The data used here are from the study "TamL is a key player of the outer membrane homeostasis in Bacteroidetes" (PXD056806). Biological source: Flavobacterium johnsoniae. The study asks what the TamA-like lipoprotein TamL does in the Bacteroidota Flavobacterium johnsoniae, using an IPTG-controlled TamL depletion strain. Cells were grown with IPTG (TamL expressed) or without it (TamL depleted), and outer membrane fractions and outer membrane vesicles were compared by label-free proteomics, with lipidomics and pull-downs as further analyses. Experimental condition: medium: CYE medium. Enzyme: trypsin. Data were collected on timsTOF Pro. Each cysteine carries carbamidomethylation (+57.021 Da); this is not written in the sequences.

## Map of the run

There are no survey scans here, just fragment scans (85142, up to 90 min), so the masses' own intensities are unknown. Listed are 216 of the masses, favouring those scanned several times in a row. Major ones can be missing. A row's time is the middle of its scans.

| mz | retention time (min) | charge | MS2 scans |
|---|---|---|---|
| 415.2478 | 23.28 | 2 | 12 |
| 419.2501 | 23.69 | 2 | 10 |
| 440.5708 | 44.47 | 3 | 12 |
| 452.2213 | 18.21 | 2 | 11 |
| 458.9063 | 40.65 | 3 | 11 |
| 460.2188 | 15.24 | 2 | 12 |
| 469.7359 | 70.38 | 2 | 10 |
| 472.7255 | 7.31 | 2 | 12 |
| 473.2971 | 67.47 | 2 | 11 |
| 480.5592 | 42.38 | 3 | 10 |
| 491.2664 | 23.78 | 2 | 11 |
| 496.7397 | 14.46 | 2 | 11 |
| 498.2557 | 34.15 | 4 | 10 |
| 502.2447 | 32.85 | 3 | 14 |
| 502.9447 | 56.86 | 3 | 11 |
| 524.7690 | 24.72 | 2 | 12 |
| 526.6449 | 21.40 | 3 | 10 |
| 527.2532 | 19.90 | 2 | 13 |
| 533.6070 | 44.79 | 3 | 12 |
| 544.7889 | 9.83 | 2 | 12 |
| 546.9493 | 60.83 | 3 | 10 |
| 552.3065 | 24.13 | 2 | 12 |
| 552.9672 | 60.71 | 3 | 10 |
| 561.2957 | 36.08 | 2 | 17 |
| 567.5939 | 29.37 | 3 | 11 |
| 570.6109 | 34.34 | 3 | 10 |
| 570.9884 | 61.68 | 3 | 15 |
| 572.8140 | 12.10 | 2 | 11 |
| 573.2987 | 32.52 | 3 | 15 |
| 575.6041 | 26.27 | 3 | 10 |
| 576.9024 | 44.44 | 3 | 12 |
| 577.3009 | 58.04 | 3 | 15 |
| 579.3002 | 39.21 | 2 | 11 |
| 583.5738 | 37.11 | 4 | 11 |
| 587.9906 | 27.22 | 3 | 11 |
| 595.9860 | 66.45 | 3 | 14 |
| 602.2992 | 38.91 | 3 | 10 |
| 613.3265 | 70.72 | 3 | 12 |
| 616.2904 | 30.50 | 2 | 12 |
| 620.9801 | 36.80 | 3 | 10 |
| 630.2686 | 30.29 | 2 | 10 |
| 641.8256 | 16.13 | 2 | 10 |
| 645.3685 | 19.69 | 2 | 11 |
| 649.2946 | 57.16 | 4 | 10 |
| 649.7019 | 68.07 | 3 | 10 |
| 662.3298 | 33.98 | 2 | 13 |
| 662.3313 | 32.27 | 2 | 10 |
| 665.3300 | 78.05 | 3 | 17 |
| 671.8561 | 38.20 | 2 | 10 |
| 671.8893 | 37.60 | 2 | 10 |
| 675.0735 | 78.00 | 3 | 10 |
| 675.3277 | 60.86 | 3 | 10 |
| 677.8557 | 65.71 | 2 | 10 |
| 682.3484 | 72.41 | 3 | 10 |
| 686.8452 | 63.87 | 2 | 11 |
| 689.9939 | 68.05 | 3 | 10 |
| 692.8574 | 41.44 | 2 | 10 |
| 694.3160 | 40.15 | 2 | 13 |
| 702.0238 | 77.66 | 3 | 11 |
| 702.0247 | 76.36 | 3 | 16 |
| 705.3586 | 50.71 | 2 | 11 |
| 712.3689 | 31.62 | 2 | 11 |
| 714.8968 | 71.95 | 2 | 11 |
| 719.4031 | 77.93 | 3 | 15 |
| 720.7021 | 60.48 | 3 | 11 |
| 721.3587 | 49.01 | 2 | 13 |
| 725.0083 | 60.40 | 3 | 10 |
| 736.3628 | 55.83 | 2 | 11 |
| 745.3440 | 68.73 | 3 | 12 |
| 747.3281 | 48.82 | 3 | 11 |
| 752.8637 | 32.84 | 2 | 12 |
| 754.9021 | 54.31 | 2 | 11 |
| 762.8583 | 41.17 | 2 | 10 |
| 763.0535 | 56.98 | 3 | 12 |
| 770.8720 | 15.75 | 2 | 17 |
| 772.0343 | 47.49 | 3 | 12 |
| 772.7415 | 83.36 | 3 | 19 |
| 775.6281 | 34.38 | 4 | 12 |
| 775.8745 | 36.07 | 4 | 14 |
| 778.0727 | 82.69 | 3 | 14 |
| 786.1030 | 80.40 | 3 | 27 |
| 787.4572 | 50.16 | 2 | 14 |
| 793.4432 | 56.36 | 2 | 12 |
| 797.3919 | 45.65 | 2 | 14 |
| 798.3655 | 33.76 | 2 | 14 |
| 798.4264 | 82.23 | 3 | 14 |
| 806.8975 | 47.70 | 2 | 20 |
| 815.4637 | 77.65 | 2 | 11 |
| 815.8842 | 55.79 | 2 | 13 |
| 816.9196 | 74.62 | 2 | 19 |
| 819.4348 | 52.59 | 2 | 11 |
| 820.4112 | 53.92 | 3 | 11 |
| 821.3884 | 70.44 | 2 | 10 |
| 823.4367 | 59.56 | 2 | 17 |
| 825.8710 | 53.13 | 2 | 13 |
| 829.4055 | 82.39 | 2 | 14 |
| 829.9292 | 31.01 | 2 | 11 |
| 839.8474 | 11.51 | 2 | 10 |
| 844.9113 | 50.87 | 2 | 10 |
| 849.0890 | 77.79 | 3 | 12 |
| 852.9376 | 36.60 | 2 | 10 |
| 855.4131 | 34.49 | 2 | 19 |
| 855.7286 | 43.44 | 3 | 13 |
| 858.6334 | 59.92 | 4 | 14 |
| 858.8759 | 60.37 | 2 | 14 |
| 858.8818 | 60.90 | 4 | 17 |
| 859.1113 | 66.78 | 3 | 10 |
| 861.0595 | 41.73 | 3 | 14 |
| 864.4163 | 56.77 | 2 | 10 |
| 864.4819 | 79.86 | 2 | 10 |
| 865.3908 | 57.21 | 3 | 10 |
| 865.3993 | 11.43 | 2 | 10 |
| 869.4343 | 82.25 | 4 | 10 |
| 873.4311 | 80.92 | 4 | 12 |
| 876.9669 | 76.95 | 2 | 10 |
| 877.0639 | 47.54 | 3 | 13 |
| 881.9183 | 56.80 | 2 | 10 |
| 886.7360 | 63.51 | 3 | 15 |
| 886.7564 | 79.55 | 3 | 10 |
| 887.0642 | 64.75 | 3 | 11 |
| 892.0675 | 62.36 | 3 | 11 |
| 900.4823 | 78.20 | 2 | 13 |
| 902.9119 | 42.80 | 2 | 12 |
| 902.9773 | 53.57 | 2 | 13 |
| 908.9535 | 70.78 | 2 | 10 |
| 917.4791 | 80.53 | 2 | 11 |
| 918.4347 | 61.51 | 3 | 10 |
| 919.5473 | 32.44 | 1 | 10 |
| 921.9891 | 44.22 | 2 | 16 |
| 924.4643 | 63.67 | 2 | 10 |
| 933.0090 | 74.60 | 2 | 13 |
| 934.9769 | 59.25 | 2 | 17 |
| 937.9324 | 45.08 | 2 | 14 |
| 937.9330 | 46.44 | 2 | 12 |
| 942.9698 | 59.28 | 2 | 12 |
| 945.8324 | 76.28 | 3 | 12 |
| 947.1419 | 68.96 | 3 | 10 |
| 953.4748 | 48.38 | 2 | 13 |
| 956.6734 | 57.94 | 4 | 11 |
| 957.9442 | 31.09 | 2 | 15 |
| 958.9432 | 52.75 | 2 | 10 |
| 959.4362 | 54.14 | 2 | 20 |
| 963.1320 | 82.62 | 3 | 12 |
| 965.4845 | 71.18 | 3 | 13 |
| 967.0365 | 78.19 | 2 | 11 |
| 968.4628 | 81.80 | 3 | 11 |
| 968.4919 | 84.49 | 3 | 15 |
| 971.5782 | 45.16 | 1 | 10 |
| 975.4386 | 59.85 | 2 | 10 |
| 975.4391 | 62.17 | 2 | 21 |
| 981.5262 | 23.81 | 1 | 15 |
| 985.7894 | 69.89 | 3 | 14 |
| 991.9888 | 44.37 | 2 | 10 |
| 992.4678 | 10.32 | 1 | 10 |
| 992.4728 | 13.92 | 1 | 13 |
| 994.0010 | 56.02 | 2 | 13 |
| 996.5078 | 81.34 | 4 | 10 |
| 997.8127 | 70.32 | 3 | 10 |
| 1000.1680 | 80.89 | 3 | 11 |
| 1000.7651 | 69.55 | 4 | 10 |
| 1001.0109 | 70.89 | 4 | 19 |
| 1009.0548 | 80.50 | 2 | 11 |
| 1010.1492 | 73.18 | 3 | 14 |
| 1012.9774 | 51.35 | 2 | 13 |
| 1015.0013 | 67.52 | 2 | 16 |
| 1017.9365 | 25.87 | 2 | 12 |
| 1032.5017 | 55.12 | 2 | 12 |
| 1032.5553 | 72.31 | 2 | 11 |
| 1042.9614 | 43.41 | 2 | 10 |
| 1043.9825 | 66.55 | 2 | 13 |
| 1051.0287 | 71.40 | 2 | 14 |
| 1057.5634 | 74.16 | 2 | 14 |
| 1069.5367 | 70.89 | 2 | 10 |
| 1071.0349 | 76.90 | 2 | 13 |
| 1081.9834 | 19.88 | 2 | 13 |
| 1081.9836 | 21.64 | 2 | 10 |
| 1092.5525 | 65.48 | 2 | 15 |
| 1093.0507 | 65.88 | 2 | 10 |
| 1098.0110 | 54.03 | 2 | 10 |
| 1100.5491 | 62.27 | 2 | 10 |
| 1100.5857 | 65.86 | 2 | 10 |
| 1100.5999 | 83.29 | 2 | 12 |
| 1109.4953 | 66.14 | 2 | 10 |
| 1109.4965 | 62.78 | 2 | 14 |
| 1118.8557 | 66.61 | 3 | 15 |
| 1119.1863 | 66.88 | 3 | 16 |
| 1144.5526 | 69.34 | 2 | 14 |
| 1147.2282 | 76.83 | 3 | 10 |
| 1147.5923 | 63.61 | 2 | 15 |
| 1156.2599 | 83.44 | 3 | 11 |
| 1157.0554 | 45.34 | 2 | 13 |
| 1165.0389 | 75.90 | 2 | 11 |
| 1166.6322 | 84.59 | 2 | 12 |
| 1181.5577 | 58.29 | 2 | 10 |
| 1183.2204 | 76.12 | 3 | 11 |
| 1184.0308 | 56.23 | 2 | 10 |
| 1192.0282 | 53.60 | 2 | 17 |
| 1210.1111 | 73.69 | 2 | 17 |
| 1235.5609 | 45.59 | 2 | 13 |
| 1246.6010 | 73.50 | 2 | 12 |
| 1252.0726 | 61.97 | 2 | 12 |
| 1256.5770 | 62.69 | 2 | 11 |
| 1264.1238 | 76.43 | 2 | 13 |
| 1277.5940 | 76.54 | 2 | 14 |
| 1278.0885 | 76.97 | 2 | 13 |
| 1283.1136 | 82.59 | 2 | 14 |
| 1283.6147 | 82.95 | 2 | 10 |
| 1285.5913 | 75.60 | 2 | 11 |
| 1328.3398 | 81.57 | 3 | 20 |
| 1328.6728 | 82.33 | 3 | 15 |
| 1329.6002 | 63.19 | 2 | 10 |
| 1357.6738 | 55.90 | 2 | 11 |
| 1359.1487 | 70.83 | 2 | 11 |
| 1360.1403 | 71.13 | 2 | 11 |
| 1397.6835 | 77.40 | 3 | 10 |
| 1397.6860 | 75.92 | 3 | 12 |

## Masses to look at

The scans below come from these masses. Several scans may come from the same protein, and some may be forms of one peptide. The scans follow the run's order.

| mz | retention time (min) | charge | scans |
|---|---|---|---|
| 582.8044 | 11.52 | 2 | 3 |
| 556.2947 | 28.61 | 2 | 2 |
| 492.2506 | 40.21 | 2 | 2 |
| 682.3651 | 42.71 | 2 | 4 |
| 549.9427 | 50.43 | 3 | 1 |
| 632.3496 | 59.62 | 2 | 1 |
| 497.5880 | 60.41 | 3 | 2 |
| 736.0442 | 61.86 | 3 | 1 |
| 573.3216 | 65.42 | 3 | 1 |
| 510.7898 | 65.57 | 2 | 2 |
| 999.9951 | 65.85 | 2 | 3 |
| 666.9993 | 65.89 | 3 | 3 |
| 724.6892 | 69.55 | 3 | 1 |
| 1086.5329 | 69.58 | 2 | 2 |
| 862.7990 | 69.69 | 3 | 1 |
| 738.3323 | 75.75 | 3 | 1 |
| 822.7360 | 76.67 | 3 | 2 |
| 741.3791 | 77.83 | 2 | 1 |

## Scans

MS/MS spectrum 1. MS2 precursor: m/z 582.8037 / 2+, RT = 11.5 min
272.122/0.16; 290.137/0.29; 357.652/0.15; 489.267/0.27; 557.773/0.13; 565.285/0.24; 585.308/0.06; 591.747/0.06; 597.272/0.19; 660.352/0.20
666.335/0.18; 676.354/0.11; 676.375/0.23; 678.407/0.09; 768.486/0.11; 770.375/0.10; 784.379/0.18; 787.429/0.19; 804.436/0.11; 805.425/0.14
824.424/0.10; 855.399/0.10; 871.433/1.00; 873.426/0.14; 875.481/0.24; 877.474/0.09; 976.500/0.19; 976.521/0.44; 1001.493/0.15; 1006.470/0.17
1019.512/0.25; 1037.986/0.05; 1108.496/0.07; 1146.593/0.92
Likeliest peptide: STTAQRPEFK (99%)
Peak annotations:
272.12,b3-H2O
290.14,b3
676.38,y5
804.44,y6
871.43,b8
875.48,y7
976.52,y8

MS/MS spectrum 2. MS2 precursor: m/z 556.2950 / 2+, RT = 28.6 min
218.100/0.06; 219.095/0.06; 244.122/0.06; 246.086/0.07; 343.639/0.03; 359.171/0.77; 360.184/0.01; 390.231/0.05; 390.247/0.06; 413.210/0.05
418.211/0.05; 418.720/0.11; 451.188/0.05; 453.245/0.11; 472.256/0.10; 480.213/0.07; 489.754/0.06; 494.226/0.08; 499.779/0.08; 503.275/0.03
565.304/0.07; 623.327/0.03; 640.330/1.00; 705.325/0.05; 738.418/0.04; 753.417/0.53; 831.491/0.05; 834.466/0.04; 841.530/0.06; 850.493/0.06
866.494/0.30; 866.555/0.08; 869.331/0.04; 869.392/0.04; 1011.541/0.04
Likeliest peptide: NMLISYDKK (99%)
Peak annotations:
218.10,a2
246.09,b2
359.17,b3
390.23,y3
472.26,b4
494.23,int SYDK
640.33,y5
705.33,b6-NH3
753.42,y6
866.49,y7

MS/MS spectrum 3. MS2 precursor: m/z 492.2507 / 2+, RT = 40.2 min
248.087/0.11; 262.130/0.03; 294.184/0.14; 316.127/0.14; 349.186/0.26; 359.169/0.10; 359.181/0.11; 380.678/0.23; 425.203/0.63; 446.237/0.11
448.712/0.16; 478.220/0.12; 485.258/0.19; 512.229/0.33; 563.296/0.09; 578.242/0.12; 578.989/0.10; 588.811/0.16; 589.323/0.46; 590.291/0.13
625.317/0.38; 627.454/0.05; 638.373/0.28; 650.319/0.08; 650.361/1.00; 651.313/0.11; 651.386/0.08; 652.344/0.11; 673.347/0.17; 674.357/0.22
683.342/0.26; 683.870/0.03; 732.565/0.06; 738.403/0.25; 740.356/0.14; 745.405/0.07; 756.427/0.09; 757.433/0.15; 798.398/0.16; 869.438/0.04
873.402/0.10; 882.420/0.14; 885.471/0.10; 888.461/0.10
Against scan 2, the neutral mass is about 128.09 Da lighter. Shared peaks include scan 2's b3. Shifted by that mass: scan 2's y5 to 512.23 (y4 here), y6 to 625.32 (y5 here), y7 to 738.40 (y6 here).
Likeliest peptide: NMLISYDK (90%)
Peak annotations:
359.17,b3
425.20,y3
512.23,y4
625.32,y5
738.40,y6
869.44,y7

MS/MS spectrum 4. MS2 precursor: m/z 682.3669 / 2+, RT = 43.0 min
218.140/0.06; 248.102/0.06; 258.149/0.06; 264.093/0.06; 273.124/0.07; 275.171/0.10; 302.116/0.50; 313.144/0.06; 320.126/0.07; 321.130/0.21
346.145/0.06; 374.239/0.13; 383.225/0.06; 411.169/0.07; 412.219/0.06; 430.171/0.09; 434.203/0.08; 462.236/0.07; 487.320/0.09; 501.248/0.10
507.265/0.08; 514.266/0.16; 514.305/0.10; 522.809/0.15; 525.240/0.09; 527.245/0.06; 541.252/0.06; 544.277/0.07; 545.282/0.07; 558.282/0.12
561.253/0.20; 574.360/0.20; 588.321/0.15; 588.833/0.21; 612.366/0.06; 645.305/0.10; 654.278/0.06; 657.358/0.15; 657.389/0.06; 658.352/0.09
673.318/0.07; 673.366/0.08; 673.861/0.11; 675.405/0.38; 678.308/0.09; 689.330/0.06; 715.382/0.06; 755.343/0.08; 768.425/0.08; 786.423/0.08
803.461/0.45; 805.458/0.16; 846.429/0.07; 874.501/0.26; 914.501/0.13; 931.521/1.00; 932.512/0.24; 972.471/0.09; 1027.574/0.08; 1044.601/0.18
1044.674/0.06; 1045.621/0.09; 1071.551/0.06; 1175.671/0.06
Likeliest peptide: STMIGAQTSLVQK (99%)
Peak annotations:
258.15,y2-NH3
275.17,y2
302.12,b3-H2O
320.13,b3
374.24,y3
487.32,y4
522.81,y10²⁺
574.36,y5
588.32,y11²⁺
657.39,y6-H2O
673.37,precursor-H2O²⁺
673.86,precursor-NH3²⁺
675.41,y6
689.33,b7
786.42,y7-NH3
803.46,y7
874.50,y8
914.50,y9-NH3
931.52,y9
972.47,b10-H2O
1027.57,y10-NH3
1044.60,y10
1071.55,b11-H2O

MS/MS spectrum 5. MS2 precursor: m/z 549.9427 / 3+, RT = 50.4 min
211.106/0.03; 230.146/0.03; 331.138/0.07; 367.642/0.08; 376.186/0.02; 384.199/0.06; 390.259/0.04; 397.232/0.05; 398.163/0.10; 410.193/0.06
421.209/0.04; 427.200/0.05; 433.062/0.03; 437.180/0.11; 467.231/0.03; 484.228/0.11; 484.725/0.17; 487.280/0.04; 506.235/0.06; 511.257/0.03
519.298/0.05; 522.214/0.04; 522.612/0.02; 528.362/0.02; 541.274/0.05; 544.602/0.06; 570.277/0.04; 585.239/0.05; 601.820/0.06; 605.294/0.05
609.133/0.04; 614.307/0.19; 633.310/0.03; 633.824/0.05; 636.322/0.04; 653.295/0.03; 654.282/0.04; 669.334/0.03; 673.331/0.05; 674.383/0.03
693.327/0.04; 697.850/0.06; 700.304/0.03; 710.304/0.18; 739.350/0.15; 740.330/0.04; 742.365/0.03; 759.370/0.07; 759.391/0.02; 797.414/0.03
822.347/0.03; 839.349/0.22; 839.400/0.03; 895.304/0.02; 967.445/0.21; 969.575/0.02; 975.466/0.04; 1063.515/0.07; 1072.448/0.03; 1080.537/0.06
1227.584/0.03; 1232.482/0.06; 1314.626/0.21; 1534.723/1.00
Likeliest peptide: IGYSFIKEGDAYER (90%)
Peak annotations:
421.21,b4
467.23,y3
484.23,y8²⁺
511.26,int YSFI
605.29,y10-H2O²⁺
614.31,y10²⁺
653.30,y5
710.30,y6
739.35,y12²⁺
839.35,y7
967.45,y8
1063.52,y9-NH3
1080.54,y9
1227.58,y10
1314.63,y11
1534.72,y13

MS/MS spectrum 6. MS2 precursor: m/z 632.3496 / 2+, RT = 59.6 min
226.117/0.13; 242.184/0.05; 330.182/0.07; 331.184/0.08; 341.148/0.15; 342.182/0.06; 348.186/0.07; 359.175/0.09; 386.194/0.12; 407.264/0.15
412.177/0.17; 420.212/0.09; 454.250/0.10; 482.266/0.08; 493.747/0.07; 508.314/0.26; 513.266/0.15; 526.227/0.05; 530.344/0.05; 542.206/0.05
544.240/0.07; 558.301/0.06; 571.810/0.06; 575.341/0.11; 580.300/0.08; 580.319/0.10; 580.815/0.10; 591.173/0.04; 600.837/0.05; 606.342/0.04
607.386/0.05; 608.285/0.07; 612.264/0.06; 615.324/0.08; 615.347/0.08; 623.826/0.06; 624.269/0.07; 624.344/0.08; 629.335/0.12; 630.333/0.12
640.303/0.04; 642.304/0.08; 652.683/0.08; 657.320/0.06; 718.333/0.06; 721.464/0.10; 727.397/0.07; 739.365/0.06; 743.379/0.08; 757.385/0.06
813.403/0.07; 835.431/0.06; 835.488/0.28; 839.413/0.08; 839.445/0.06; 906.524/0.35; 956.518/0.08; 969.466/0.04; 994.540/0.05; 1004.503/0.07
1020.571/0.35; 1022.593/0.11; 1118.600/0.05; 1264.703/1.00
Likeliest peptide: DKNADIVTFLK (99%)
Peak annotations:
226.12,b2-H2O
242.18,y2-H2O
330.18,a3
341.15,b3-NH3
407.26,y3
412.18,b4-NH3
420.21,b8-H2O²⁺
493.75,b9-H2O²⁺
508.31,y4
526.23,b5-H2O
544.24,b5
607.39,y5
623.83,precursor-NH3²⁺
640.30,b6-NH3
657.32,b6
739.37,b7-NH3
835.49,y7
839.41,b8-H2O
906.52,y8
1004.50,b9
1020.57,y9

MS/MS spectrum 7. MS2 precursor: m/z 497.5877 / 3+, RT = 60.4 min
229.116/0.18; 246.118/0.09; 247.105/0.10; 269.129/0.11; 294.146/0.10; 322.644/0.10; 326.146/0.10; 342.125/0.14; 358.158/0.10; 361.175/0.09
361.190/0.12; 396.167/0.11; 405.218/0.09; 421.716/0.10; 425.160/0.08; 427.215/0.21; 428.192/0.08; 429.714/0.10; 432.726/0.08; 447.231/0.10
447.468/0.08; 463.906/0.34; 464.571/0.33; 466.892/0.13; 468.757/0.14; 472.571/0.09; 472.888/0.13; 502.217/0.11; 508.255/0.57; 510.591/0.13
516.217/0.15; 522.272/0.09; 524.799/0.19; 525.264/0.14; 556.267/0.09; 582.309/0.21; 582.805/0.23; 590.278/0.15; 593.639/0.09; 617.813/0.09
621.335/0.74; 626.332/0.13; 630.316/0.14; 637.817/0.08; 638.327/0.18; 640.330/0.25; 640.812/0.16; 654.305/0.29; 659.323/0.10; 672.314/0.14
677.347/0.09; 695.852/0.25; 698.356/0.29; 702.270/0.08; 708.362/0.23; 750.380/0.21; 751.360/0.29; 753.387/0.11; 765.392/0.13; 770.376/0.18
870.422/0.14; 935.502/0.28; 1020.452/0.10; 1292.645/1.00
Likeliest peptide: TPEDLGKELFEGR (99%)
Peak annotations:
246.12,y4-NH3²⁺
361.19,y3
425.16,b4-H2O
447.23,int LFEG
463.91,y12³⁺
508.26,y4
524.80,y9²⁺
556.27,b5
582.31,y10²⁺
621.34,y5
630.32,b11²⁺
637.82,y11-H2O²⁺
638.33,y11-NH3²⁺
640.33,int PEDLGK
750.38,y6
870.42,b8
935.50,y8
1292.65,y11

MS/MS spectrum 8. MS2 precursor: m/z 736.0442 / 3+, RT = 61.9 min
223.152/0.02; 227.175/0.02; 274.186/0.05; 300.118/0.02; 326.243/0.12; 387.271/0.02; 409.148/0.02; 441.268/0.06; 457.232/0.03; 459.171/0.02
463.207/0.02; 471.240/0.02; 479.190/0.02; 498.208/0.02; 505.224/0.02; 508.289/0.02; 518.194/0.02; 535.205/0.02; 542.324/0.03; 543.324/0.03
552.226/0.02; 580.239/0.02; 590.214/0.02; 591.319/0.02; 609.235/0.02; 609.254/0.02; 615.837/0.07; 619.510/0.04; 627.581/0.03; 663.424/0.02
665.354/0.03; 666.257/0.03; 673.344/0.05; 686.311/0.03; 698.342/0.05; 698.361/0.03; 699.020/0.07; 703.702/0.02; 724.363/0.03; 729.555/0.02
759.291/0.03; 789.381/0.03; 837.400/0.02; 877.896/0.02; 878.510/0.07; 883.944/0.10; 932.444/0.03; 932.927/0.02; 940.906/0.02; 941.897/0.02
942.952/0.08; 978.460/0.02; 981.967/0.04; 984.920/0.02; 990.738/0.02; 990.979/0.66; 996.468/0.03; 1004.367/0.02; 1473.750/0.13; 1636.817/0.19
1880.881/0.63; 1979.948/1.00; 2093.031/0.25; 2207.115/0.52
Likeliest peptide: unknown

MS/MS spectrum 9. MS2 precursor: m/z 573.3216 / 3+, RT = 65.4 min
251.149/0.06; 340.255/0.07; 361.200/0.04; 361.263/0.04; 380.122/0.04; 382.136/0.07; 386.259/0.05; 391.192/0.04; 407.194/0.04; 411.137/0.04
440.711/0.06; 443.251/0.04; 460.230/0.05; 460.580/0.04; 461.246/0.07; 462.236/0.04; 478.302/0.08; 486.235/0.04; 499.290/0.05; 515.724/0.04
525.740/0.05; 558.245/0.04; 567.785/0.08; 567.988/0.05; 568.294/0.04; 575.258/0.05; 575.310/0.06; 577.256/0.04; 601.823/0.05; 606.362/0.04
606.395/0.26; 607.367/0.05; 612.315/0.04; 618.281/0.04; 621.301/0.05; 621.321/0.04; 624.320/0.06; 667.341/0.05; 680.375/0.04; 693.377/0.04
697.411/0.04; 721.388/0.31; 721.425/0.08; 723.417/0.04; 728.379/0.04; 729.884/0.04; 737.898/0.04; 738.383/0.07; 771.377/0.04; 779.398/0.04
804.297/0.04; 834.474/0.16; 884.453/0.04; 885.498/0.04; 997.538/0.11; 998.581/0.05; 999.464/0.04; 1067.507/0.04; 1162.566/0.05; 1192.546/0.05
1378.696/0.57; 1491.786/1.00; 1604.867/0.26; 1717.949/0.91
Likeliest peptide: LLIHEDIYDKFIAK (99%)
Peak annotations:
251.15,int IH
340.26,b3
361.20,b6²⁺
382.14,int HED
407.19,int YDK
478.30,y4
499.29,y8²⁺
606.36,b5
606.40,y5
612.32,b10-NH3²⁺
621.32,y10²⁺
721.39,b6
721.43,y6
834.47,b7
997.54,b8
1378.70,y11
1491.79,y12
1604.87,y13
1717.95,precursor

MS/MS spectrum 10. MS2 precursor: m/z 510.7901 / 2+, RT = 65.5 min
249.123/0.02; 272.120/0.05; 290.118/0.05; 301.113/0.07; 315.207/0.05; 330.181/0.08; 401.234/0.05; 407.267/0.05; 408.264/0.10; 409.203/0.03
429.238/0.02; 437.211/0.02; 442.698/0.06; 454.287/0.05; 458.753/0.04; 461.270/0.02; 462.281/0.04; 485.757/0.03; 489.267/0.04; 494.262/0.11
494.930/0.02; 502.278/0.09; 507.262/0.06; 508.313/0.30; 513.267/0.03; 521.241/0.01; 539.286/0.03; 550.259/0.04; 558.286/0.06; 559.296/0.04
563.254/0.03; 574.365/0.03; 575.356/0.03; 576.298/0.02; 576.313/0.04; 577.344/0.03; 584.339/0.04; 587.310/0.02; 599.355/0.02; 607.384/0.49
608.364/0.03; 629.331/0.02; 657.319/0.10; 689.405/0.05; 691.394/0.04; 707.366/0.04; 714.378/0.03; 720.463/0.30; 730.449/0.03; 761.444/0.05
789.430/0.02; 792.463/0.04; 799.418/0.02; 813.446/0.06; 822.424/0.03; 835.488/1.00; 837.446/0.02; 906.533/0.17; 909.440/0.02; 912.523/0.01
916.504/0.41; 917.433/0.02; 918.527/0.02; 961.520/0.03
Against scan 6, this peptide measures about 243.12 Da lighter. Recurring here: scan 6's y3, y4, y5, y7 and y8. Moved by the same mass: scan 6's b5 to 301.11 (b3 here).
Likeliest peptide: NADIVTFLK (99%)
Peak annotations:
249.12,int TF
301.11,b3
407.27,y3
502.28,precursor-NH3²⁺
508.31,y4
513.27,b5
607.38,y5
720.46,y6
835.49,y7
906.53,y8

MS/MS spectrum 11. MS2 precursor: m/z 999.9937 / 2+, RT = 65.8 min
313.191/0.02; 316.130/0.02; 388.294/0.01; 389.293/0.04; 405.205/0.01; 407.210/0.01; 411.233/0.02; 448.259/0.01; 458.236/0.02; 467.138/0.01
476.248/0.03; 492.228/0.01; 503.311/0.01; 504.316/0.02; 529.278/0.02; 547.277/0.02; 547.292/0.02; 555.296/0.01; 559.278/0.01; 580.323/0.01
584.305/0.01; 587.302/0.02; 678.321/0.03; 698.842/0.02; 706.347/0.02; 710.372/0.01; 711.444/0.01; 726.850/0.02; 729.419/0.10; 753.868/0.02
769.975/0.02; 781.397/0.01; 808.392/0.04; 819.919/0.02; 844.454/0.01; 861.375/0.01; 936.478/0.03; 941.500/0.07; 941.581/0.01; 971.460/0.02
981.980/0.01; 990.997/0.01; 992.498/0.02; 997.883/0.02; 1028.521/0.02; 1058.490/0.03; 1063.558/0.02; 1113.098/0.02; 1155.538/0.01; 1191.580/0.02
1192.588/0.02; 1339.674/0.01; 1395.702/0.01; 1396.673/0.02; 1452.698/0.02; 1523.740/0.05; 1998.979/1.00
Likeliest peptide: GASFIAGGFYSPDPEDLKK (99%)
Peak annotations:
388.29,y3
458.24,b5-H2O
476.25,b5
503.31,y4
529.28,b6-H2O
547.29,b6
587.30,y10-H2O²⁺
726.85,y13²⁺
729.42,y6
753.87,y14-NH3²⁺
808.39,b9
844.45,y7
941.50,y8
971.46,b10
991.00,precursor-H2O²⁺
1028.52,y9
1058.49,b11
1155.54,b12
1191.58,y10
1192.59,y10 isotope
1395.70,y12
1452.70,y13
1523.74,y14
1998.98,precursor

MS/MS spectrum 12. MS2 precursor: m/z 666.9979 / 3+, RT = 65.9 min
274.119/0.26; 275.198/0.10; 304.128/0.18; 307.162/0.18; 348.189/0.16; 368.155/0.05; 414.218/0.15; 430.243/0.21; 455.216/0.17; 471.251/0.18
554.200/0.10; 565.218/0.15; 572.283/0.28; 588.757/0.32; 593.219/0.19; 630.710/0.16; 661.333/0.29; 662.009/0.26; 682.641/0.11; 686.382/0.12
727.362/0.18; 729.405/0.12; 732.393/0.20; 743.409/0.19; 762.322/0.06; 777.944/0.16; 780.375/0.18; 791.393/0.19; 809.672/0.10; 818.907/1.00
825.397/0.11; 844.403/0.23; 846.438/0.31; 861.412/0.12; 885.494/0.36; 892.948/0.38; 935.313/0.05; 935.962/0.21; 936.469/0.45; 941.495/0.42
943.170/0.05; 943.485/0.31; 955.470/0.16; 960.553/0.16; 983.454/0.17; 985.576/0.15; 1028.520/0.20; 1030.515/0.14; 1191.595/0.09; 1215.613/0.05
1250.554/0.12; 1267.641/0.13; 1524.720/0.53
The same neutral mass as scan 11, in a different charge state and at about the same time. The peaks in common include that scan's y6, y8, y9 and y10.
Likeliest peptide: GASFIAGGFYSPDPEDLKK (90%)
Peak annotations:
348.19,int SFI
414.22,y7-NH3²⁺
455.22,int PEDL
471.25,y8²⁺
661.33,b8
729.41,y6
818.91,y15²⁺
935.96,y17²⁺
936.47,y17²⁺ isotope
941.50,y8
1028.52,y9
1191.60,y10

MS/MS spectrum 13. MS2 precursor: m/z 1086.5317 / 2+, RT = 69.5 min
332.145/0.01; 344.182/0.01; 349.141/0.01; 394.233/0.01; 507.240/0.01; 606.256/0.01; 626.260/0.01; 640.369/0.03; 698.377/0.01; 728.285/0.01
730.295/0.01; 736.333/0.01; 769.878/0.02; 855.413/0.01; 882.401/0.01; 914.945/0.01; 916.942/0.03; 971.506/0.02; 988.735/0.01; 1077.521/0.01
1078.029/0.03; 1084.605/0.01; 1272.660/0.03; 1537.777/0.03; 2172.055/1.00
Likeliest peptide: TEIYETYGMTETITHIAAK (90%)
Peak annotations:
344.18,b3
507.24,b4
640.37,y6
882.40,b7-H2O
914.95,y16²⁺
1077.52,precursor-H2O²⁺
1078.03,precursor-NH3²⁺
1084.61,y10
1272.66,y12
2172.06,precursor

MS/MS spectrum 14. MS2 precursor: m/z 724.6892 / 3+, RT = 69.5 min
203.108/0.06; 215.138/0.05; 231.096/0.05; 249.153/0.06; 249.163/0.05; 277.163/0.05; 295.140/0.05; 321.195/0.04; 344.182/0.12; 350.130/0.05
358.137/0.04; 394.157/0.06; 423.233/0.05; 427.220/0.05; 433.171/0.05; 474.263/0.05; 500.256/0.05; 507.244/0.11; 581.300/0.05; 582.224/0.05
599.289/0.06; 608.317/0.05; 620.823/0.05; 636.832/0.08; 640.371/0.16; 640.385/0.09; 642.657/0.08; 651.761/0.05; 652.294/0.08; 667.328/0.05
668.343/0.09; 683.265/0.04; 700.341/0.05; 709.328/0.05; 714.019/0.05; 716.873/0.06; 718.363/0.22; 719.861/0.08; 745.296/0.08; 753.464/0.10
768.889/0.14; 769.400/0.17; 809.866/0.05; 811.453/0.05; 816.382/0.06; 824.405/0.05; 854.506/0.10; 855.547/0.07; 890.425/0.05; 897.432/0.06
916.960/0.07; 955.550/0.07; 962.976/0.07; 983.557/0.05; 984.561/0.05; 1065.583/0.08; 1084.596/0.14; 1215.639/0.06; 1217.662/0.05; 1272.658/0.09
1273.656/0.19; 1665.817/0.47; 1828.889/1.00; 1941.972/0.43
Same neutral mass as scan 13, in a different charge state and at about the same time. The peaks in common include that scan's b3, b4, y6, y10 and y12.
Likeliest peptide: TEIYETYGMTETITHIAAK (99%)
Peak annotations:
215.14,int TI
231.10,b2
344.18,b3
394.16,int YET
423.23,int THIA
507.24,b4
608.32,y11²⁺
636.83,y12²⁺
640.37,y6
718.36,y13²⁺
753.46,y7
768.89,y14²⁺
824.41,y15-H2O²⁺
854.51,y8
962.98,y17-NH3²⁺
983.56,y9
984.56,y9 isotope
1084.60,y10
1215.64,y11
1272.66,y12
1665.82,y15
1828.89,y16
1941.97,y17

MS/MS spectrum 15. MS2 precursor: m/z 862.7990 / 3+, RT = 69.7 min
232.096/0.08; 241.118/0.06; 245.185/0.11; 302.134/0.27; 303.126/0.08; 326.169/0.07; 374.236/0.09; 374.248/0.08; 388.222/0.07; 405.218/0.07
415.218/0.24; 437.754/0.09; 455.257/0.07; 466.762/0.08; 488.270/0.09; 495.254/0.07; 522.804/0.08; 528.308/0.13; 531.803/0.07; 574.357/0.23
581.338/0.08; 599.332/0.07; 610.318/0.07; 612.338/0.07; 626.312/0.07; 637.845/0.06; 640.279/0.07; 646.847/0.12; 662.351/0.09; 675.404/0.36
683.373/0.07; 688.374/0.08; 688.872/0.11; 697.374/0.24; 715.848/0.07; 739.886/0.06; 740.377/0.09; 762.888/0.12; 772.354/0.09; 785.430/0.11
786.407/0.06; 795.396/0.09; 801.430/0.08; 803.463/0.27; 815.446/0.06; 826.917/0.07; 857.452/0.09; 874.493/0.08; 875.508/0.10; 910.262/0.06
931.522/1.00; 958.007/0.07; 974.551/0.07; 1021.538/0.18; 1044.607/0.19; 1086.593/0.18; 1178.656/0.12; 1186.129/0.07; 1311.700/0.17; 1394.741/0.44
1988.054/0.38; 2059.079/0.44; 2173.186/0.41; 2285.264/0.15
Against scan 4, this peptide measures about 1222.66 Da heavier. Shared peaks include that scan's y3, y5, y6, y7, y8, y9, y10 and y10²⁺.
Likeliest peptide: TEAIIAGNPLDKSTMIGAQTSLVQK (99%)
Peak annotations:
302.13,b3
326.17,int PLD
374.24,y3
415.22,b4
437.75,y8²⁺
522.80,y10²⁺
528.31,b5
574.36,y5
581.34,b6-H2O
599.33,b6
612.34,b12²⁺
646.85,b13-H2O²⁺
675.40,y6
697.37,b14-H2O²⁺
762.89,b15-H2O²⁺
803.46,y7
874.49,y8
931.52,y9
1021.54,y20-NH3²⁺
1044.61,y10
1086.59,y21²⁺
1178.66,y23²⁺
1394.74,b14-NH3
1988.05,y19
2059.08,y20
2285.26,y22

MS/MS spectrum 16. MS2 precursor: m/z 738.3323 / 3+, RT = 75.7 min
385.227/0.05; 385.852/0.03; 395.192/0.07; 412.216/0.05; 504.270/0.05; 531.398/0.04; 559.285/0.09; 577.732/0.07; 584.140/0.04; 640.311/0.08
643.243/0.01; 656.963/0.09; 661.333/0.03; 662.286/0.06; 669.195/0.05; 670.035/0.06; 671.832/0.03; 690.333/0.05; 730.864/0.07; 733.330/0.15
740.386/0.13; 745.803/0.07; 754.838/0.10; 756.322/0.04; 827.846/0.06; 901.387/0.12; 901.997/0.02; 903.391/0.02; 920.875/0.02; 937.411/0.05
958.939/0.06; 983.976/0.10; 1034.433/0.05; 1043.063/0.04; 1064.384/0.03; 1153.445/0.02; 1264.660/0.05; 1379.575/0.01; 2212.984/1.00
Likeliest peptide: SPNIFFPSVADHDDDFFDK (60%) / something unlisted (40%)
Peak annotations:
395.19,b4-NH3
412.22,b4
559.29,b5
662.29,y11²⁺
745.80,y13-NH3²⁺
827.85,y14²⁺
901.39,y15²⁺
1153.45,y9
2212.98,precursor

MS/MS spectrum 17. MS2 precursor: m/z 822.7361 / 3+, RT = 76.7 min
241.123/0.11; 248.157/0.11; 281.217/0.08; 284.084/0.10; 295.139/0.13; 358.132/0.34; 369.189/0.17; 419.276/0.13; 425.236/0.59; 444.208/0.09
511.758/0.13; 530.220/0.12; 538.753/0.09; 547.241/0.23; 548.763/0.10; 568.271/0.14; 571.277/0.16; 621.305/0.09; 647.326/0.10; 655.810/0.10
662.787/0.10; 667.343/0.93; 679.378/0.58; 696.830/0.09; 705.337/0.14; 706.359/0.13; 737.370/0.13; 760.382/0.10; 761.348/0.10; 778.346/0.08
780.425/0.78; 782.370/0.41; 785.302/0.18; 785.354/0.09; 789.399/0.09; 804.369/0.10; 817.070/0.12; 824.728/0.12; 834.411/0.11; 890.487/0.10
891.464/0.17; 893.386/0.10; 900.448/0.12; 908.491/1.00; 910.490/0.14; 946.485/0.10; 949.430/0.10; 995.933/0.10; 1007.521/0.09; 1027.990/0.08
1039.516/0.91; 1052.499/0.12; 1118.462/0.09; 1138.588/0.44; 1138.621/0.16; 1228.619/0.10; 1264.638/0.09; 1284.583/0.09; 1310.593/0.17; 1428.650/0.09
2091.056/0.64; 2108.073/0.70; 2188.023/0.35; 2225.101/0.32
Likeliest peptide: GNADPIVDPSQFSVMQTNFGITK (90%)
Peak annotations:
248.16,y2
358.13,b4
425.24,int DPIV
511.76,y9-NH3²⁺
568.27,b6
667.34,b7
679.38,y6
780.43,y7
782.37,b8
817.07,precursor-NH3³⁺
834.41,y15-NH3²⁺
890.49,y8-H2O
891.46,y8-NH3
900.45,y16²⁺
908.49,y8
949.43,b10-NH3
1039.52,y9
1138.59,y10
1310.59,b13-H2O
2091.06,y19-H2O

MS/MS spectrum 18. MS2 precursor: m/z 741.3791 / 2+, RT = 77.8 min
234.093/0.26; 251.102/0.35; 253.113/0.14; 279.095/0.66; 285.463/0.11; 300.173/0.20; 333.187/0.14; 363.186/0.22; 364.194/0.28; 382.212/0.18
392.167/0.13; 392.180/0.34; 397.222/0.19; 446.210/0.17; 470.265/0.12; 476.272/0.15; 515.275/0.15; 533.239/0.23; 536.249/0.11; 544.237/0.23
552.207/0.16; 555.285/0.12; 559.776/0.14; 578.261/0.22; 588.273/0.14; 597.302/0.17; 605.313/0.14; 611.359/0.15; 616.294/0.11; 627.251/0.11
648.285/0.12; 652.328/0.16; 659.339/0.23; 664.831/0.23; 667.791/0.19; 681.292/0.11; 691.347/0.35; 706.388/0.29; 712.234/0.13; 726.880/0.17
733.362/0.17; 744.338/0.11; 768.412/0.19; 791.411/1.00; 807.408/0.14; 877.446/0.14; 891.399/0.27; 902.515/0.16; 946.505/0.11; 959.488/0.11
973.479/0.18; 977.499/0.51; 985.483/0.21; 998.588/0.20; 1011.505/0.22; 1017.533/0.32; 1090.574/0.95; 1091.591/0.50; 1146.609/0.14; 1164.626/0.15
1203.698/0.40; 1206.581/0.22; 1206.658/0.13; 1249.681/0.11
Likeliest peptide: DYIIWSVEESLK (99%)
Peak annotations:
251.10,a2
279.10,b2
392.18,b3
476.27,y4
605.31,y5
691.35,b5
791.41,y7
877.45,b7
959.49,y8-H2O
977.50,y8
1090.57,y9

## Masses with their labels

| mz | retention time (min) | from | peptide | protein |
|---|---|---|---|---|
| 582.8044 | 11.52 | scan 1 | STTAQRPEFK | Aldehyde dehydrogenase (A5FFM7) |
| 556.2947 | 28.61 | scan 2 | NMLISYDKK | Aldehyde dehydrogenase (A5FFM7) |
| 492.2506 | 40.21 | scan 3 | NMLISYDK | Aldehyde dehydrogenase (A5FFM7) |
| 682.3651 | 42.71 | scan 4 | STMIGAQTSLVQK | Aldehyde dehydrogenase (A5FFM7) |
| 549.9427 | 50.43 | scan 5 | IGYSFIKEGDAYER | Acyl-CoA synthetase (AMP-forming)/AMP-acid ligase II-like protein (A5FAI7) |
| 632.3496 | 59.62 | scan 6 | DKNADIVTFLK | Cytochrome c (A0A1M5RGK7) |
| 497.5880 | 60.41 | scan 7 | TPEDLGKELFEGR | Cytochrome c (A0A1M5RGK7) |
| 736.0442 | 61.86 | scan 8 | unassigned | - |
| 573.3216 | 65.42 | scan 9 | LLIHEDIYDKFIAK | Aldehyde dehydrogenase (A5FFM7) |
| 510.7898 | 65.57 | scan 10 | NADIVTFLK | Cytochrome c (A0A1M5RGK7) |
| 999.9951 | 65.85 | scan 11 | GASFIAGGFYSPDPEDLKK | TIGR02453 family protein (A5FNG1) |
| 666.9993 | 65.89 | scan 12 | GASFIAGGFYSPDPEDLKK | TIGR02453 family protein (A5FNG1) |
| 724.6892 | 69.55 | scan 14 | TEIYETYGMTETITHIAAK | Acyl-CoA synthetase (AMP-forming)/AMP-acid ligase II-like protein (A5FAI7) |
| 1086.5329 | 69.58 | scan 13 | TEIYETYGMTETITHIAAK | Acyl-CoA synthetase (AMP-forming)/AMP-acid ligase II-like protein (A5FAI7) |
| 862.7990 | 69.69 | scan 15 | TEAIIAGNPLDKSTMIGAQTSLVQK | Aldehyde dehydrogenase (A5FFM7) |
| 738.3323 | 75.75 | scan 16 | SPNIFFPSVADHDDDFFDK (uncertain) | Aldehyde dehydrogenase (A5FFM7), if the peptide is right |
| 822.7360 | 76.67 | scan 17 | GNADPIVDPSQFSVMQTNFGITK | Cytochrome c (A0A1M5RGK7) |
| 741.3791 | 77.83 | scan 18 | DYIIWSVEESLK | Predicted oxidoreductase (A0A1M5S2R3) |

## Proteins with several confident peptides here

- Scans 1, 2, 3, 4, 9 and 15: 6 peptides of Aldehyde dehydrogenase (Fjoh_2967, A5FFM7). These scans cover residues 2-11, 302-315, 320-344 and 488-496 of its 501 residues. Scan 16 may belong here too.
- Scans 5, 13 and 14: 2 peptides of Acyl-CoA synthetase (AMP-forming)/AMP-acid ligase II-like protein (Fjoh_4782, A5FAI7). These scans cover residues 28-41 and 183-201 of its 348 residues.
- Scans 6, 7, 10 and 17: 4 peptides of Cytochrome c (SAMN05444388_108134, A0A1M5RGK7). These scans cover residues 41-53 and 80-113 of its 132 residues.